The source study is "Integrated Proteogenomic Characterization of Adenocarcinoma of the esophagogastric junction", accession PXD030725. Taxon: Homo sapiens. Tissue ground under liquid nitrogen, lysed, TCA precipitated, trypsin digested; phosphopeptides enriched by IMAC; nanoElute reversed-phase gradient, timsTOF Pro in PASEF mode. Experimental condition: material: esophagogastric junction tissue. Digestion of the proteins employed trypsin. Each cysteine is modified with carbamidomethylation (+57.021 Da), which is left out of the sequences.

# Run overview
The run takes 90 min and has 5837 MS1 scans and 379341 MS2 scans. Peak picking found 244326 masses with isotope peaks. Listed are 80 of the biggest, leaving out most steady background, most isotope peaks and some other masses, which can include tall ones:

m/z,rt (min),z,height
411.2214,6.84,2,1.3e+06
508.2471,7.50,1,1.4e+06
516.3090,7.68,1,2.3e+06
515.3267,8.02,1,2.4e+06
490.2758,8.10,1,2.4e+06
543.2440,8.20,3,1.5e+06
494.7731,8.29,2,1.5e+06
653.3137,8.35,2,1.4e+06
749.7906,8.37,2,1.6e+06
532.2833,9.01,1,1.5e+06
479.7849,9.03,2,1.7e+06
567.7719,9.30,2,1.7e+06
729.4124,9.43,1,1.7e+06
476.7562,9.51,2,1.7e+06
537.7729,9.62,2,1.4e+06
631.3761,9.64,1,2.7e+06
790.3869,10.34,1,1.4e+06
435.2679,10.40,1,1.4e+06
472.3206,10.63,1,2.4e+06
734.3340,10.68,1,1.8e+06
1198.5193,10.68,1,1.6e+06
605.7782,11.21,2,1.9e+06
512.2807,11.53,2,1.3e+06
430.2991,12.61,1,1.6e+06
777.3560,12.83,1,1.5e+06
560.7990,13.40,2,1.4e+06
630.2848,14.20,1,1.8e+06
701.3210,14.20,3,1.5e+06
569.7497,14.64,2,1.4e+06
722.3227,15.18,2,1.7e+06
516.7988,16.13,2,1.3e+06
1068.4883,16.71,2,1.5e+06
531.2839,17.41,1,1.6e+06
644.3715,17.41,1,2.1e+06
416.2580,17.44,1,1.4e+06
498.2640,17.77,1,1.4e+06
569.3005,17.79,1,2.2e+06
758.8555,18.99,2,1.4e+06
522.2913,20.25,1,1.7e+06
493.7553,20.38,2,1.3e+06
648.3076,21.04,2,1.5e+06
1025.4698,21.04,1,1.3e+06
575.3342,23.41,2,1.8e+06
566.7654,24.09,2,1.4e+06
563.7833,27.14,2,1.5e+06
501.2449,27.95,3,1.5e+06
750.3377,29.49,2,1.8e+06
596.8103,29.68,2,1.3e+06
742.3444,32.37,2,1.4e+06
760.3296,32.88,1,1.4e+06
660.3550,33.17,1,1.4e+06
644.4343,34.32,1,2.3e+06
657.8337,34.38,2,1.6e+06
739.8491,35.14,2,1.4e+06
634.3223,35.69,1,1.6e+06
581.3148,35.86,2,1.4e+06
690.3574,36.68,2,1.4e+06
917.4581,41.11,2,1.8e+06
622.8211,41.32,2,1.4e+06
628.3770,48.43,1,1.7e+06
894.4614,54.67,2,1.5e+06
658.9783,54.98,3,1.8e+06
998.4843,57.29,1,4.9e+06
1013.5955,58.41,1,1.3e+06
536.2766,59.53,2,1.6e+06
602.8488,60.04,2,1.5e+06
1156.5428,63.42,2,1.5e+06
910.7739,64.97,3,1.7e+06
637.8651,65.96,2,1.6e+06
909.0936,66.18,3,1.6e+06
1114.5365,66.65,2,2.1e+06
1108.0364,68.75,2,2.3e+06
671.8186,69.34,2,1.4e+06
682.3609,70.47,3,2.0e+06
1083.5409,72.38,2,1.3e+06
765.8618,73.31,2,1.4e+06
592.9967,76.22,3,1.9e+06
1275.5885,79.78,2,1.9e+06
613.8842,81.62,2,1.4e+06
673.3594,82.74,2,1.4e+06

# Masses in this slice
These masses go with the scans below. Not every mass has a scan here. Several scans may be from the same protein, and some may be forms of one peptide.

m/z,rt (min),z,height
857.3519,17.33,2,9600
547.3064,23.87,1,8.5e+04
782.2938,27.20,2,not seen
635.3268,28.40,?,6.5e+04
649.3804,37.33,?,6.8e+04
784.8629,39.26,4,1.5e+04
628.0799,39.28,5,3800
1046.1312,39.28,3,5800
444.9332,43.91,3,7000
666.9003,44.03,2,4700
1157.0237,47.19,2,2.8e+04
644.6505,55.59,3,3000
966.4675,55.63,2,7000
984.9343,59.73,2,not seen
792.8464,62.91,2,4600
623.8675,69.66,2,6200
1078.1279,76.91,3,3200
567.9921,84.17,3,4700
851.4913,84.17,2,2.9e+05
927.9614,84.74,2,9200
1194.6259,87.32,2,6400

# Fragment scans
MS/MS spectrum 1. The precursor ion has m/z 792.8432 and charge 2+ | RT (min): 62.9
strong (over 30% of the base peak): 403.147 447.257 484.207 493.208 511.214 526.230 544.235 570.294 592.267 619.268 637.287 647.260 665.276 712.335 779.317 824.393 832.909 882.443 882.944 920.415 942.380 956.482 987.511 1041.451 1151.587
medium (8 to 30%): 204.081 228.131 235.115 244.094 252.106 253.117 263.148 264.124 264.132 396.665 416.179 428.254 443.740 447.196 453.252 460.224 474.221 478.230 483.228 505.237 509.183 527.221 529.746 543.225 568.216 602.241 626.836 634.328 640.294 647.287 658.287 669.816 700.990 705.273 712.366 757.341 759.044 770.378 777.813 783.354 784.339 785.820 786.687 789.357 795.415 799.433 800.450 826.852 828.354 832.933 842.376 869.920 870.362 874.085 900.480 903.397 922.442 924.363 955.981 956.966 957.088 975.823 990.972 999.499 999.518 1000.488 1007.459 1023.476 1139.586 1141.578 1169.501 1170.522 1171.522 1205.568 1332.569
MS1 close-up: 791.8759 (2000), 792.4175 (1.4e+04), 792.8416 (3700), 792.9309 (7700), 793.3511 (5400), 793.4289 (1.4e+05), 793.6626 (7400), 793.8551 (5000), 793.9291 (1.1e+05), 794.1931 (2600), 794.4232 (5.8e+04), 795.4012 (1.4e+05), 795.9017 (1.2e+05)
Fragment assignments:
y2: 253.117
y3: 416.179
y4: 544.235
y6: 757.341
y7: 920.415
y10: 1205.568
b4: 509.183
b6: 665.276
b7: 828.354
b8: 942.380
b9: 1041.451
b10: 1169.501
b11: 1332.569
y4-H2O: 526.230
y4-NH3: 527.221
y7-NH3: 903.397
b6-H2O: 647.260
b8-H2O: 924.363
precursor-NH3^2: 784.339
internal SEEG: 403.147
internal VQYS: 478.230
internal YNVQ: 505.237
Candidate peptides:
* YSEEGVYNVQYSF [0.99]

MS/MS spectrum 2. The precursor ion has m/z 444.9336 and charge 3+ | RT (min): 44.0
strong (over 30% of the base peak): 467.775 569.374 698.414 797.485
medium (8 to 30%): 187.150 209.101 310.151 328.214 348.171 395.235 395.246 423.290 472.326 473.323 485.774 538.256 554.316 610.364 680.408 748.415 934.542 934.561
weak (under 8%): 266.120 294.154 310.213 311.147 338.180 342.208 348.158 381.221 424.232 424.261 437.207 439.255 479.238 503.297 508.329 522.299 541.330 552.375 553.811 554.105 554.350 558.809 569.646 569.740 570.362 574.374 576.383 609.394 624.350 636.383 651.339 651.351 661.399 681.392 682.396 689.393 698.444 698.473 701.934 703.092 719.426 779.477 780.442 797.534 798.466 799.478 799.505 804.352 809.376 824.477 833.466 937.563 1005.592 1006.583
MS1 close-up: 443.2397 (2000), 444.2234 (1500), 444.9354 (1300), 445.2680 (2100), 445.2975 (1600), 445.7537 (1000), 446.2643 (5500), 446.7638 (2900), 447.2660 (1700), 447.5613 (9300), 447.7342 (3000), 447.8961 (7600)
Fragment assignments:
y4: 472.326
y5: 569.374
y6: 698.414
y7: 797.485
y8: 934.542
y8^2: 467.775
y9: 1005.592
y9^2: 503.297
y10^2: 553.811
y11^2: 610.364
y3-NH3: 342.208
y6-H2O: 680.408
y6-NH3: 681.392
y7-H2O: 779.477
b3-H2O: 310.213
precursor-NH3^3: 439.255
internal AH: 209.101
internal TAH: 310.151
y10^2 13C: 554.316
Candidate peptides:
* LITAHVEPLLAR [0.99]

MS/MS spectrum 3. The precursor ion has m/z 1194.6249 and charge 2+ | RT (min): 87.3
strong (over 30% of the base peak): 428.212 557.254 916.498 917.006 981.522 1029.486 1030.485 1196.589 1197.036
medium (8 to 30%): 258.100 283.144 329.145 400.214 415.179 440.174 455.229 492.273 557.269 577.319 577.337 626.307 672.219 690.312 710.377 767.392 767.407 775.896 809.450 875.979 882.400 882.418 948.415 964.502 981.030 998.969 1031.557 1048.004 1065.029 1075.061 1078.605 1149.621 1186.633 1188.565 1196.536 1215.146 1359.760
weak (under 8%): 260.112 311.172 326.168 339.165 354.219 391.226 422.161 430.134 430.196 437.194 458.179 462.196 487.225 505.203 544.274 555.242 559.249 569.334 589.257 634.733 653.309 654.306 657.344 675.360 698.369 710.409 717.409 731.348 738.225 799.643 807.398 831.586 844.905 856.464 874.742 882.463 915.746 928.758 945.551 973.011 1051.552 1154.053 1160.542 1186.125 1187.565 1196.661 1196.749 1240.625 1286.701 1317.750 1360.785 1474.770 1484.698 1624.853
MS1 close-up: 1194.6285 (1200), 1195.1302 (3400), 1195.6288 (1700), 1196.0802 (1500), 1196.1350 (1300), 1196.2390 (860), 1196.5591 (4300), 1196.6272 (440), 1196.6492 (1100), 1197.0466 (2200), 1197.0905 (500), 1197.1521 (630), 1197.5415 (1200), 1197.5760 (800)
Fragment assignments:
y5: 577.337
y8: 882.463
y10: 1078.605
y11: 1149.621
y13: 1359.760
y17^2: 916.498
y18^2: 981.030
b4: 329.145
b5: 428.212
b6: 557.254
b7: 654.306
b8: 767.392
b9: 882.418
b10: 1029.486
y9-NH3: 964.502
precursor-NH3^2: 1186.125
internal VEP: 326.168
y17^2 13C: 917.006
b10 13C: 1030.485
precursor-NH3^2 13C: 1186.633
Candidate peptides:
* ADAAVEPIDFPIAPVYAASMVLK [0.99]

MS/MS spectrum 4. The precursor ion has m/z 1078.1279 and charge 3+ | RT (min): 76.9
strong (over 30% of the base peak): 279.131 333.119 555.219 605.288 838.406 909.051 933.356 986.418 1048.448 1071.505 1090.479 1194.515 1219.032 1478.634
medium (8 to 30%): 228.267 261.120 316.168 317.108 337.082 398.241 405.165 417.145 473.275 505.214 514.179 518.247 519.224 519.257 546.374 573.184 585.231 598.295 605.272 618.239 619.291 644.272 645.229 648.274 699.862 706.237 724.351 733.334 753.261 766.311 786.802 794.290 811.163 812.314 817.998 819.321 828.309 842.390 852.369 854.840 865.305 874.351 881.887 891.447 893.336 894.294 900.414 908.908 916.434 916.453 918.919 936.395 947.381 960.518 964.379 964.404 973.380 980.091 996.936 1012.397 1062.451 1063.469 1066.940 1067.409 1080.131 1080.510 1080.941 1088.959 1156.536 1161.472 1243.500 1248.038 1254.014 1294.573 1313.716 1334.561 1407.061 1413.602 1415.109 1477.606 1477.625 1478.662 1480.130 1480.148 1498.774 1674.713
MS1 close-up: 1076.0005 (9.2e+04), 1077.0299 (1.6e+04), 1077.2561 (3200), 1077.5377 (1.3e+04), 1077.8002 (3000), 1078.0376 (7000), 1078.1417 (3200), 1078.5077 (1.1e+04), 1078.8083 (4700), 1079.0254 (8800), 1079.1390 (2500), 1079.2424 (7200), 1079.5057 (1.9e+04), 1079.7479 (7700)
Fragment assignments:
y2: 279.131
b3: 316.168
b5: 518.247
b6: 605.272
b7: 733.334
b28^2: 1477.625
y2-H2O: 261.120
b9-NH3: 916.434
Candidate peptides:
* AIMMASQSLMCGHQDVMVAGGMESMSNVPY [0.60]

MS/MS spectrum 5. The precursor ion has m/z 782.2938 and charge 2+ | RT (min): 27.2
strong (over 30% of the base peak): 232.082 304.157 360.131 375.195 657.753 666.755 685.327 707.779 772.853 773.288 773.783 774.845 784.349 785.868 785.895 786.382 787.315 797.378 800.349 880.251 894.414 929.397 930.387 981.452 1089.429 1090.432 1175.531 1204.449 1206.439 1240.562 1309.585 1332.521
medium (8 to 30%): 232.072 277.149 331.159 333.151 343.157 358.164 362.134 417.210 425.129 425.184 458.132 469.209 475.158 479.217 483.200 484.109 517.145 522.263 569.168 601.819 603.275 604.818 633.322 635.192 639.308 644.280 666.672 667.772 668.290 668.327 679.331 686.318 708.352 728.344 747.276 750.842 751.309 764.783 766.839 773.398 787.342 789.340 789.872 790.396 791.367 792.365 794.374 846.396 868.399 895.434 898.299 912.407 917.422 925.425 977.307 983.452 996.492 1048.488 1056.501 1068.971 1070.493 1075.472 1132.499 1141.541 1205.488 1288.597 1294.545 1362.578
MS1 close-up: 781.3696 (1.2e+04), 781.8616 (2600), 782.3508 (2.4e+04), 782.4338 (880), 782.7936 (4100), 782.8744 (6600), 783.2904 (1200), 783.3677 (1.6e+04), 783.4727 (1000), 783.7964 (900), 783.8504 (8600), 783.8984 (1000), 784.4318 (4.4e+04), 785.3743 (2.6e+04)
Fragment assignments:
y2: 304.157
y3: 375.195
y4: 522.263
y5: 685.327
y6: 800.349
y7: 929.397
y8: 1089.429
y9: 1204.449
y10: 1332.521
y10^2: 666.755
b2: 232.072
b3: 360.131
b4: 475.158
b5: 635.192
y3-NH3: 358.164
y5-NH3: 668.290
y10-H2O^2: 657.753
b4-NH3: 458.132
precursor-H2O^2: 773.288
precursor-NH3^2: 773.783
Candidate peptides:
* CAQDCEDYFAER [0.99]

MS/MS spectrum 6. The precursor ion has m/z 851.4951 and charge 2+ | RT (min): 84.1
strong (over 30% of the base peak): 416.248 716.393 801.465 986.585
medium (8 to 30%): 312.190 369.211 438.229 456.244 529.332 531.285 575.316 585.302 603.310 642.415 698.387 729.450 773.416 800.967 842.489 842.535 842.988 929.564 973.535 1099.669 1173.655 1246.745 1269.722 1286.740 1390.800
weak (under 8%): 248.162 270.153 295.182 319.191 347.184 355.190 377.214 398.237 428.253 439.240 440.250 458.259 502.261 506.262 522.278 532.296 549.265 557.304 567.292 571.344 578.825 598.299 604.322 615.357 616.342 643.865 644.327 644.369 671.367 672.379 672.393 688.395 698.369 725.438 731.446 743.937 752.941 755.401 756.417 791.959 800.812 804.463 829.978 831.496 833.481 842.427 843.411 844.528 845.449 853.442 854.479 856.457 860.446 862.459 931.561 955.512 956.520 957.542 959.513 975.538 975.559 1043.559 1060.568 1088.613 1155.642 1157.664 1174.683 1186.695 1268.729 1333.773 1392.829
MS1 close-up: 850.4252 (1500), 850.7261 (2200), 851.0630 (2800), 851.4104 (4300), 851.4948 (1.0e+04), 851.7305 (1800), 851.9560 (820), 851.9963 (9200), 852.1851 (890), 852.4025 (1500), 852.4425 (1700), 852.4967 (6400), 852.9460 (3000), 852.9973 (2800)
Fragment assignments:
y2: 248.162
y4: 416.248
y5: 529.332
y6: 642.415
y7: 729.450
y8: 842.535
y9: 929.564
y10: 986.585
y11: 1099.669
y12: 1246.745
y13: 1333.773
y14: 1390.800
y16^2: 800.967
b3: 312.190
b4: 369.211
b5: 456.244
b6: 603.310
b7: 716.393
b8: 773.416
b9: 860.446
b10: 973.535
b11: 1060.568
b12: 1173.655
b13: 1286.740
y4-H2O: 398.237
y12-NH3^2: 615.357
y15-NH3^2: 743.937
y16-H2O^2: 791.959
b5-H2O: 438.229
b6-H2O: 585.302
b7-H2O: 698.387
b8-H2O: 755.401
b9-H2O: 842.427
b10-H2O: 955.512
b12-H2O: 1155.642
b13-H2O: 1268.729
a6: 575.316
precursor-H2O^2: 842.489
precursor-NH3^2: 842.988
internal PIGSF: 502.261
y16^2 13C: 801.465
Candidate peptides:
* TPIGSFLGSLSLLPATK [0.99]

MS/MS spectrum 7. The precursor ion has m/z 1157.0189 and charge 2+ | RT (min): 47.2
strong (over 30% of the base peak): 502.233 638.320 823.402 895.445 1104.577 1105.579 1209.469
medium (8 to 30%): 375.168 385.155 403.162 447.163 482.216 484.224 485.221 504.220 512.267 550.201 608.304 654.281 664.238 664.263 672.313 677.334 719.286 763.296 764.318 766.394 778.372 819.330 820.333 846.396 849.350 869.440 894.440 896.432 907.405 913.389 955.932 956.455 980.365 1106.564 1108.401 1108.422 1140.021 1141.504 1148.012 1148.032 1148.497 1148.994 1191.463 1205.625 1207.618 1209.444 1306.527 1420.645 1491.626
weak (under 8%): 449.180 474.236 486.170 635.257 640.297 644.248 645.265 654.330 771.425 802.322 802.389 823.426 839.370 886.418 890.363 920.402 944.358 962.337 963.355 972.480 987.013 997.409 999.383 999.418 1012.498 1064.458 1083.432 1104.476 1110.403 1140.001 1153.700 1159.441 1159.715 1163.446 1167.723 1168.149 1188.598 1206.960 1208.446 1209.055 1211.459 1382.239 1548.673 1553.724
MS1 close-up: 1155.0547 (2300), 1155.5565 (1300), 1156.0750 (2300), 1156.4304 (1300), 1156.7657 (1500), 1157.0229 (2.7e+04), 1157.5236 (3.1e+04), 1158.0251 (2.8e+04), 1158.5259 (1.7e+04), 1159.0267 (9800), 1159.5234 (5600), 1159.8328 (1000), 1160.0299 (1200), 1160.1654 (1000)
Fragment assignments:
y5: 638.320
y6: 766.394
y7: 823.402
y8: 894.440
y10: 1104.577
y11: 1205.625
y17^2: 955.932
y18^2: 1012.498
b3: 403.162
b4: 502.233
b7: 820.333
b8: 980.365
b9: 1108.422
b10: 1209.469
b11: 1306.527
y11-NH3: 1188.598
b3-H2O: 385.155
b4-H2O: 484.224
b5-H2O: 644.248
b7-H2O: 802.322
b8-H2O: 962.337
b10-H2O: 1191.463
a3: 375.168
a4: 474.236
precursor-H2O^2: 1148.012
precursor-NH3^2: 1148.497
internal TGCQ: 447.163
y10 13C: 1105.579
precursor-NH3^2 13C: 1148.994
Candidate peptides:
* ECLVCTGCQTPLAGQQFTSR [0.99]

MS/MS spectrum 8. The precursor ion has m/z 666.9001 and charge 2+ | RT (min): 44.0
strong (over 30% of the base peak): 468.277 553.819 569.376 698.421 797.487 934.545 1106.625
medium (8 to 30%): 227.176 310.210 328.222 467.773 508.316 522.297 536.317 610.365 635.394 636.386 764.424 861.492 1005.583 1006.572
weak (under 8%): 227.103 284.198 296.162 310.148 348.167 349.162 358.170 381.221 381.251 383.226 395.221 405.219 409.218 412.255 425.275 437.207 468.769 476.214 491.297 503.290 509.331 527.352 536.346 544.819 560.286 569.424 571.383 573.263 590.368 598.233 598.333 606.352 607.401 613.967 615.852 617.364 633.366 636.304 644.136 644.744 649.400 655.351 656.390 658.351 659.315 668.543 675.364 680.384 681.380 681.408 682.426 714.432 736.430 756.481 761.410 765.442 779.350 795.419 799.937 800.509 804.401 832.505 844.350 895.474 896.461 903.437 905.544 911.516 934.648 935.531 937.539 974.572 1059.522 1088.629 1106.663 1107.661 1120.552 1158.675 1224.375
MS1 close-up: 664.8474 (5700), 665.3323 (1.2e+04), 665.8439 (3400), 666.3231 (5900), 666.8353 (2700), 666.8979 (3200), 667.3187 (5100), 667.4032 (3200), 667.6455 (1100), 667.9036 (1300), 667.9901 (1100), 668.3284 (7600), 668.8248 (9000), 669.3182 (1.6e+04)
Same neutral mass as scan 2, in a different charge state and at about the same time. Recurring here: scan 2's y6, y7, y8, y8^2, y9, y9^2, y10^2 and y11^2.
Fragment assignments:
y5: 569.376
y6: 698.421
y7: 797.487
y8: 934.545
y8^2: 467.773
y9: 1005.583
y9^2: 503.290
y10: 1106.625
y10^2: 553.819
y11^2: 610.365
b2: 227.176
b3: 328.222
b5: 536.317
b6: 635.394
b7: 764.424
b8: 861.492
b9: 974.572
b11: 1158.675
y6-NH3: 681.380
y10-H2O: 1088.629
y10-H2O^2: 544.819
b3-H2O: 310.210
b4-H2O: 381.251
a7: 736.430
internal EP: 227.103
internal TAH: 310.148
internal TAHV: 409.218
Candidate peptides:
* LITAHVEPLLAR [0.99]

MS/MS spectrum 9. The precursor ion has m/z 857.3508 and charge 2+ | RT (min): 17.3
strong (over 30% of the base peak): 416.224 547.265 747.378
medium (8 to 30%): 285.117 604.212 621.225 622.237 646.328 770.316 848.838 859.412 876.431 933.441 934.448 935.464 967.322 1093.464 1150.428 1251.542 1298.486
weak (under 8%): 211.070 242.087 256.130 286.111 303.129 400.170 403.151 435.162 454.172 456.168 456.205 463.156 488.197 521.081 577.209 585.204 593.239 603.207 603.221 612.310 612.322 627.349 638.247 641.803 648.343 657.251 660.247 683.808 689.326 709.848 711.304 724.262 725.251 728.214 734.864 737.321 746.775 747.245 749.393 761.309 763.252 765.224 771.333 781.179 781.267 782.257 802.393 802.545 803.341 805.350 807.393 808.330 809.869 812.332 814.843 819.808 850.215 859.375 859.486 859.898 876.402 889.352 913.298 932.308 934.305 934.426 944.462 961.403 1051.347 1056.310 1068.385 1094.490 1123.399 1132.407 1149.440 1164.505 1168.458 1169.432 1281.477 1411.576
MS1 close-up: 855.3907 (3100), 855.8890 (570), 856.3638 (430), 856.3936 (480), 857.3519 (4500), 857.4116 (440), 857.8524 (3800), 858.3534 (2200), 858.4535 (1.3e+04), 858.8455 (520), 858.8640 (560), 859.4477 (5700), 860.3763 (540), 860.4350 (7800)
Fragment assignments:
y4: 416.224
y5: 547.265
y6: 646.328
y7: 747.378
y8: 876.431
y9: 933.441
y10: 1093.464
y11: 1164.505
y12: 1251.542
y13: 1411.576
y14^2: 770.316
b3: 303.129
b4: 463.156
b6: 621.225
b7: 781.267
b9: 967.322
b10: 1068.385
b12: 1298.486
y8-NH3: 859.412
y14-H2O^2: 761.309
b3-H2O: 285.117
b6-H2O: 603.221
b6-NH3: 604.212
b7-H2O: 763.252
b10-NH3: 1051.347
b11-H2O: 1149.440
b11-NH3: 1150.428
b12-NH3: 1281.477
a4: 435.162
precursor-NH3^2: 848.838
y9 13C: 934.448
Candidate peptides:
* SSQCSACGETVMPGSR [0.99]

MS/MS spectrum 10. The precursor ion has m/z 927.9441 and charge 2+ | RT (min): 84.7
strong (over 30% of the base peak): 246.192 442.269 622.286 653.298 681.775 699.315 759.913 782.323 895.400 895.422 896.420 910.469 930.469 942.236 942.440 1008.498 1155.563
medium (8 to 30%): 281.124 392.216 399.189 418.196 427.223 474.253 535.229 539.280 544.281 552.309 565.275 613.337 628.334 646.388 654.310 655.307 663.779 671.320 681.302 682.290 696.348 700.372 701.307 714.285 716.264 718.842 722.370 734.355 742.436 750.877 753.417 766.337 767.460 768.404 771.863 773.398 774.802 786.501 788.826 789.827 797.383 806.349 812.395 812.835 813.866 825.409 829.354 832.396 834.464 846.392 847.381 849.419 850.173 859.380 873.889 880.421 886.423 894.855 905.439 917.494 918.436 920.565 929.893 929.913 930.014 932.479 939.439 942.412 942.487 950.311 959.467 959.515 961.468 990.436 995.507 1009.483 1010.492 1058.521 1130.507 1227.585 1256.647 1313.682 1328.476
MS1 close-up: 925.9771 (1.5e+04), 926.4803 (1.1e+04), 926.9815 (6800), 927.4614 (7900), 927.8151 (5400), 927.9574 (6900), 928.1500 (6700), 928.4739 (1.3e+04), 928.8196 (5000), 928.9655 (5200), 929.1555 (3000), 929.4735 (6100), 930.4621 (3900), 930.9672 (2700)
Fragment assignments:
y7: 847.381
b10: 895.422
b11: 1008.498
b12: 1155.563
Candidate peptides:
* GAISFSSSSALFGCPNPR [0.45]
* PGTDQHQM(ox)LTQGAGNRK [0.15]
Different peptides fit this precursor.

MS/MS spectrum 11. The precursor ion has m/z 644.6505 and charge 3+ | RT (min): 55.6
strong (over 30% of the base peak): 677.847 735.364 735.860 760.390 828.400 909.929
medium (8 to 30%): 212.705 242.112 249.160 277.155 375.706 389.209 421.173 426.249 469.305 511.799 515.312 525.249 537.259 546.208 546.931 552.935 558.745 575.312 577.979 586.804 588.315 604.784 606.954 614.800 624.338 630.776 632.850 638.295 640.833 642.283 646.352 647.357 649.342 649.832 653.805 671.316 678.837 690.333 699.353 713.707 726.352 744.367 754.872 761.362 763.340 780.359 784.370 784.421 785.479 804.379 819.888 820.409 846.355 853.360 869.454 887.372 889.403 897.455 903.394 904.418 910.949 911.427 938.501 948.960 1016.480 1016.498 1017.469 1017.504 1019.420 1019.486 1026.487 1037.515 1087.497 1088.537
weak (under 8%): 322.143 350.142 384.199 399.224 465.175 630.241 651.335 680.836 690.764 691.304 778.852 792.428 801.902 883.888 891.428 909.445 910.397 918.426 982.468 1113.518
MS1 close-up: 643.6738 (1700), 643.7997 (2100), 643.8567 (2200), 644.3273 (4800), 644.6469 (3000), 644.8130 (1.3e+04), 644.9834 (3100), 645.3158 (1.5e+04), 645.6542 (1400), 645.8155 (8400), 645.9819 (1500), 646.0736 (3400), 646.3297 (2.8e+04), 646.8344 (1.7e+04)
Fragment assignments:
y7: 903.394
y8: 1016.498
y11^2: 649.342
y12^2: 677.847
y13^2: 735.364
y14^2: 828.400
y15^2: 909.929
y15^3: 606.954
b2: 277.155
y6-NH3: 726.352
y11-NH3^2: 640.833
y14-NH3^2: 819.888
a2: 249.160
internal YWD: 465.175
internal CNDR: 546.208
y13^2 13C: 735.860
y8 13C: 1017.504
Candidate peptides:
* IYWDGPLALCNDRPNK [0.90]
Likely also present: IQHGSGFGIEFNATDALR, charge 3, m/z 644.98; its peaks: y5 575.312, y6 646.352, y7 760.390, b8 784.370, b9 897.455

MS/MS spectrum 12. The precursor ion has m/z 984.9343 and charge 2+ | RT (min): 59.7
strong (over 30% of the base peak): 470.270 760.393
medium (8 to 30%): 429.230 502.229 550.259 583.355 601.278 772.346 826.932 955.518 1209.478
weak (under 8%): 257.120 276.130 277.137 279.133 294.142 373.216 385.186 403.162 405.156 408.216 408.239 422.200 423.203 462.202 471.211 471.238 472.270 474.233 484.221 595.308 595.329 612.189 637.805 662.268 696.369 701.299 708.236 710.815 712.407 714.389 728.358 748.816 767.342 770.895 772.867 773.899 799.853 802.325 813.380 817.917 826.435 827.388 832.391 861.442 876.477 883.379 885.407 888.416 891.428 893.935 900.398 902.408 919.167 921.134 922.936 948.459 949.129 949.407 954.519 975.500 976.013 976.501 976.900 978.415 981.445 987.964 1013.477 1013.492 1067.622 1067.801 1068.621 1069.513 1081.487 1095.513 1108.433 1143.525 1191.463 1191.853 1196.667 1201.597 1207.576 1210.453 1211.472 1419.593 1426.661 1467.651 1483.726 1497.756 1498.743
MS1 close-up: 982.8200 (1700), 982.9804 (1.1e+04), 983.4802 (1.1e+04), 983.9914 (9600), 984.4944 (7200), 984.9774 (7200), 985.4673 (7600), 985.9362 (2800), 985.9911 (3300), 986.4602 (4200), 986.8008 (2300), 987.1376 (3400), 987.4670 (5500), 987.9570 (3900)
Compared with scan 7, this peptide measures about 344.17 Da lighter. Shared peaks include scan 7's b3, b4, b9 and b10. Moved by the same mass: scan 7's y5 to 294.142 (y2 here), y8 to 550.259 (y5 here), y10 to 760.393 (y7 here), y11 to 861.442 (y8 here).
Fragment assignments:
y2: 294.142
y3: 422.200
y5: 550.259
y7: 760.393
y8: 861.442
y13: 1467.651
b3: 403.162
b4: 502.229
b5: 662.268
b9: 1108.433
b10: 1209.478
b12: 1419.593
y2-H2O: 276.130
y4-NH3: 462.202
b4-H2O: 484.221
b7-H2O: 802.325
b10-H2O: 1191.463
a4: 474.233
internal AGQ: 257.120
Candidate peptides:
* ECLVCTGCQTPLAGQQF [0.99]

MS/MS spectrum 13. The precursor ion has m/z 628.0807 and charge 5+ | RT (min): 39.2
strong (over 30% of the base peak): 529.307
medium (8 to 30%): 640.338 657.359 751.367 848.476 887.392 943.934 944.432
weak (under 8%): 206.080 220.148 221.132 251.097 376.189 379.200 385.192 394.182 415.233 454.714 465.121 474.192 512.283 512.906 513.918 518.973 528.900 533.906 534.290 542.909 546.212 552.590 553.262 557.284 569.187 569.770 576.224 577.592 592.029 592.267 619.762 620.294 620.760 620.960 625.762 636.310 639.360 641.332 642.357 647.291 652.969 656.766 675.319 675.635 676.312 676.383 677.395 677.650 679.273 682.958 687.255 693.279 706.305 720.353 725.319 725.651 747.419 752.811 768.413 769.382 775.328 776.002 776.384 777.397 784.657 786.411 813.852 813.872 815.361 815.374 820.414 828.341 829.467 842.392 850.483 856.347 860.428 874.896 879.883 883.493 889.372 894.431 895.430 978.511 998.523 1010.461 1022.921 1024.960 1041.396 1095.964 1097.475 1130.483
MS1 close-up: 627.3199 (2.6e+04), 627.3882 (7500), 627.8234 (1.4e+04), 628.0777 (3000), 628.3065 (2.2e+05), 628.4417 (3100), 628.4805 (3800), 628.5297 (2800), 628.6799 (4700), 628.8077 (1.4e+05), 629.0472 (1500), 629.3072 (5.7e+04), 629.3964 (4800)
Fragment assignments:
y5: 529.307
y6: 657.359
y7: 786.411
y11^2: 625.762
y18^2: 1130.483
b4: 534.290
b7: 776.384
b13^2: 813.852
b13^3: 542.909
b14^2: 887.392
b15^2: 943.934
b16^3: 682.958
b18^2: 1095.964
y4-NH3: 415.233
y5-NH3: 512.283
y6-H2O: 639.360
y6-NH3: 640.338
y7-H2O: 768.413
y7-NH3: 769.382
y7-NH3^2: 385.192
b8-NH3: 860.428
b10-NH3^2: 592.267
b12-NH3^2: 725.319
internal CSGC: 465.121
b15^2 13C: 944.432
Candidate peptides:
* KLEYGGQTWHEHCFLCSGCEQPLGSR [0.90]

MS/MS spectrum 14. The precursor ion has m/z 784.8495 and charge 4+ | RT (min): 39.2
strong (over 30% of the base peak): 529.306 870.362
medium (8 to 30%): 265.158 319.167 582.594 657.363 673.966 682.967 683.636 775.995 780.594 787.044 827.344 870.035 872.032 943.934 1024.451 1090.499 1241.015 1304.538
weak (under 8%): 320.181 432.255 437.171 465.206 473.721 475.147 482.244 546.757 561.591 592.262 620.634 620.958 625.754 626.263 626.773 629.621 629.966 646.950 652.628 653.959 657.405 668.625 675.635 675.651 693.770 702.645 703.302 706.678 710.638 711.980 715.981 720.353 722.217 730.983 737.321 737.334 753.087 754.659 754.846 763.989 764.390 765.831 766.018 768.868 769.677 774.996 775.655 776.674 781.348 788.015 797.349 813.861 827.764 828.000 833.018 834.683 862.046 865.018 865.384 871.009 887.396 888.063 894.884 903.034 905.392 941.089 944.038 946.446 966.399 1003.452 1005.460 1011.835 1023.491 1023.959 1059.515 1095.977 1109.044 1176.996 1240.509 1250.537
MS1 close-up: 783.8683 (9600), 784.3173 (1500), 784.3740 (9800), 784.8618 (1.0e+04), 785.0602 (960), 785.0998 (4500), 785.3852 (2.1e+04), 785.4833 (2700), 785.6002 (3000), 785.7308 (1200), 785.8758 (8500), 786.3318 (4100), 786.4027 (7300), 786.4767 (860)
Same neutral mass as scan 13, in a different charge state and at about the same time. Recurring here: scan 13's b13^2, b14^2, b15^2, b16^3, b18^2, y5, y6 and y11^2.
Fragment assignments:
y3: 319.167
y4: 432.255
y5: 529.306
y5^2: 265.158
y6: 657.363
y8: 946.446
y8^2: 473.721
y9: 1003.452
y10: 1090.499
y11: 1250.537
y11^2: 625.754
b13^2: 813.861
b14^2: 887.396
b15^2: 943.934
b15^3: 629.621
b16^2: 1023.959
b16^3: 682.967
b17^3: 711.980
b18^2: 1095.977
b18^3: 730.983
b20^2: 1240.509
b20^3: 827.344
b21^2: 1304.538
b21^3: 870.035
y6-H2O^2: 320.181
y8-NH3^2: 465.206
precursor-NH3^4: 780.594
b21^3 13C: 870.362
b20^2 13C: 1241.015
Candidate peptides:
* KLEYGGQTWHEHCFLCSGCEQPLGSR [0.90]

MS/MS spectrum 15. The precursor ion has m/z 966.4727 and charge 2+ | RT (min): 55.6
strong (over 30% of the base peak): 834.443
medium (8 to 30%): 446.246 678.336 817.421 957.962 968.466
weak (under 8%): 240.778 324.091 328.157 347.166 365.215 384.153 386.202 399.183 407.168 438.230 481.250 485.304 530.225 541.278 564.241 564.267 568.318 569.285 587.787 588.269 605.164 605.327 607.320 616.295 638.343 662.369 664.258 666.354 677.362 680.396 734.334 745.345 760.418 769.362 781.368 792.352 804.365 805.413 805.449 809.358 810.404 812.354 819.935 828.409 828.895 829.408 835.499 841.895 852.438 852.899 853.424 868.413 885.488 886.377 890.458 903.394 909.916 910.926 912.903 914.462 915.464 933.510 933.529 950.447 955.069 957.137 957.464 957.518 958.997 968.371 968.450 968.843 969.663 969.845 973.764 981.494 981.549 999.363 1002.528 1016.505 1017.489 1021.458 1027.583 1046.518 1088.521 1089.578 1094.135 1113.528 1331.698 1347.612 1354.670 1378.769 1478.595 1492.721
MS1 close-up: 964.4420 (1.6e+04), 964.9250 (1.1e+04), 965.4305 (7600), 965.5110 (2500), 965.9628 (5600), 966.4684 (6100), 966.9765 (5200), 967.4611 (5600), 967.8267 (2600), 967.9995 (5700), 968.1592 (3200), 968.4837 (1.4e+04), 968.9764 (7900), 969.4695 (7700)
Fragment assignments:
y7: 903.394
y12: 1354.670
y15^2: 909.916
y7-NH3: 886.377
precursor-H2O^2: 957.464
precursor-NH3^2: 957.962
Candidate peptides:
* IYWDGPLALCNDRPNK [0.90]

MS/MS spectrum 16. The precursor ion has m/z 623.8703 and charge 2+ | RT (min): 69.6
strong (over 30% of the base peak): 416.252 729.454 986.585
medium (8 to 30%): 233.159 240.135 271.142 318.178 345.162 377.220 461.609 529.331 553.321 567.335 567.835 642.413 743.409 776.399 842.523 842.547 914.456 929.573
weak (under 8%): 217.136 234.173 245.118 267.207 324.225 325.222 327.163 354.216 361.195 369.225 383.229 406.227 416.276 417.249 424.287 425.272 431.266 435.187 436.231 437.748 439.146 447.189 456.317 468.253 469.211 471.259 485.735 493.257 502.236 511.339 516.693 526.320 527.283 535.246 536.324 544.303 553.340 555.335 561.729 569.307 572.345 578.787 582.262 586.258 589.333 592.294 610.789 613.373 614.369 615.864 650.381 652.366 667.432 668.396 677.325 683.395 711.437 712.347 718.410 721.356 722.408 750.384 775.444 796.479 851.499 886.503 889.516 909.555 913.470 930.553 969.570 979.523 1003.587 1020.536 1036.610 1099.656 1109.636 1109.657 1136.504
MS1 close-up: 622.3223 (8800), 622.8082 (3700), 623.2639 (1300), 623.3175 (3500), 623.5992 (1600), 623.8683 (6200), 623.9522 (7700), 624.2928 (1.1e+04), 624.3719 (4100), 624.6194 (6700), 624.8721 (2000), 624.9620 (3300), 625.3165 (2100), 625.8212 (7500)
Relative to scan 6, the neutral mass is about 455.25 Da lighter. Shared peaks include scan 6's y4, y5, y6, y7, y8, y9, y10 and y11. Shifted by that mass: scan 6's b12 to 718.410 (b7 here).
Fragment assignments:
y4: 416.252
y5: 529.331
y6: 642.413
y7: 729.454
y8: 842.523
y9: 929.573
y10: 986.585
y11: 1099.656
b3: 318.178
b7: 718.410
y7-H2O: 711.437
y10-NH3: 969.570
a2: 233.159
internal LLP: 324.225
internal LPAT: 383.229
Candidate peptides:
* FLGSLSLLPATK [0.99]

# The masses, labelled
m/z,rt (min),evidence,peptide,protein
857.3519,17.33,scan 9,SSQCSACGETVMPGSR,FHL3
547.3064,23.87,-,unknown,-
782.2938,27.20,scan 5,CAQDCEDYFAER,ANXA13
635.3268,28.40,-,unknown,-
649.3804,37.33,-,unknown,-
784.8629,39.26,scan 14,KLEYGGQTWHEHCFLCSGCEQPLGSR,FHL3
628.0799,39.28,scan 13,KLEYGGQTWHEHCFLCSGCEQPLGSR,FHL3
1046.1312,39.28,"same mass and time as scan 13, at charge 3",KLEYGGQTWHEHCFLCSGCEQPLGSR,FHL3
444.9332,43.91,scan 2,LITAHVEPLLAR,IRF4
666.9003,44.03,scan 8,LITAHVEPLLAR,IRF4
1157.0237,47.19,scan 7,ECLVCTGCQTPLAGQQFTSR,FHL3
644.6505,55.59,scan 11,IYWDGPLALCNDRPNK,IRF4
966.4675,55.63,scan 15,IYWDGPLALCNDRPNK,IRF4
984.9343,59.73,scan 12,ECLVCTGCQTPLAGQQF,FHL3
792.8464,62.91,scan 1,YSEEGVYNVQYSF,ABHD10
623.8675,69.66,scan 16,FLGSLSLLPATK,ACAT1
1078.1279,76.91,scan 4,AIMMASQSLMCGHQDVMVAGGMESMSNVPY (uncertain),"ACAT1, if the peptide is right"
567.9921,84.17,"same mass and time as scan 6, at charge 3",TPIGSFLGSLSLLPATK,ACAT1
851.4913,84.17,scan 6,TPIGSFLGSLSLLPATK,ACAT1
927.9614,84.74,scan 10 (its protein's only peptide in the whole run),GAISFSSSSALFGCPNPR (only a guess),"PDE7A, if the peptide is right (rests on one peptide)"
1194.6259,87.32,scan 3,ADAAVEPIDFPIAPVYAASMVLK,ACAT1

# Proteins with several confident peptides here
- Scans 2, 8, 11 and 15: 2 peptides of Interferon regulatory factor 4 (IRF4, Q15306). These scans cover residues 334-349 and 400-411 of its 451 residues.
- Scans 3, 6 and 16: 3 peptides of Acetyl-CoA acetyltransferase, mitochondrial (ACAT1, P24752). These scans cover residues 50-66 and 316-338 of its 427 residues. Scan 4 may belong here too.
- Scans 7, 9, 12, 13 and 14: 4 peptides of Four and a half LIM domains protein 3 (FHL3, Q13643). These scans cover residues 98-139 and 184-203 of its 280 residues.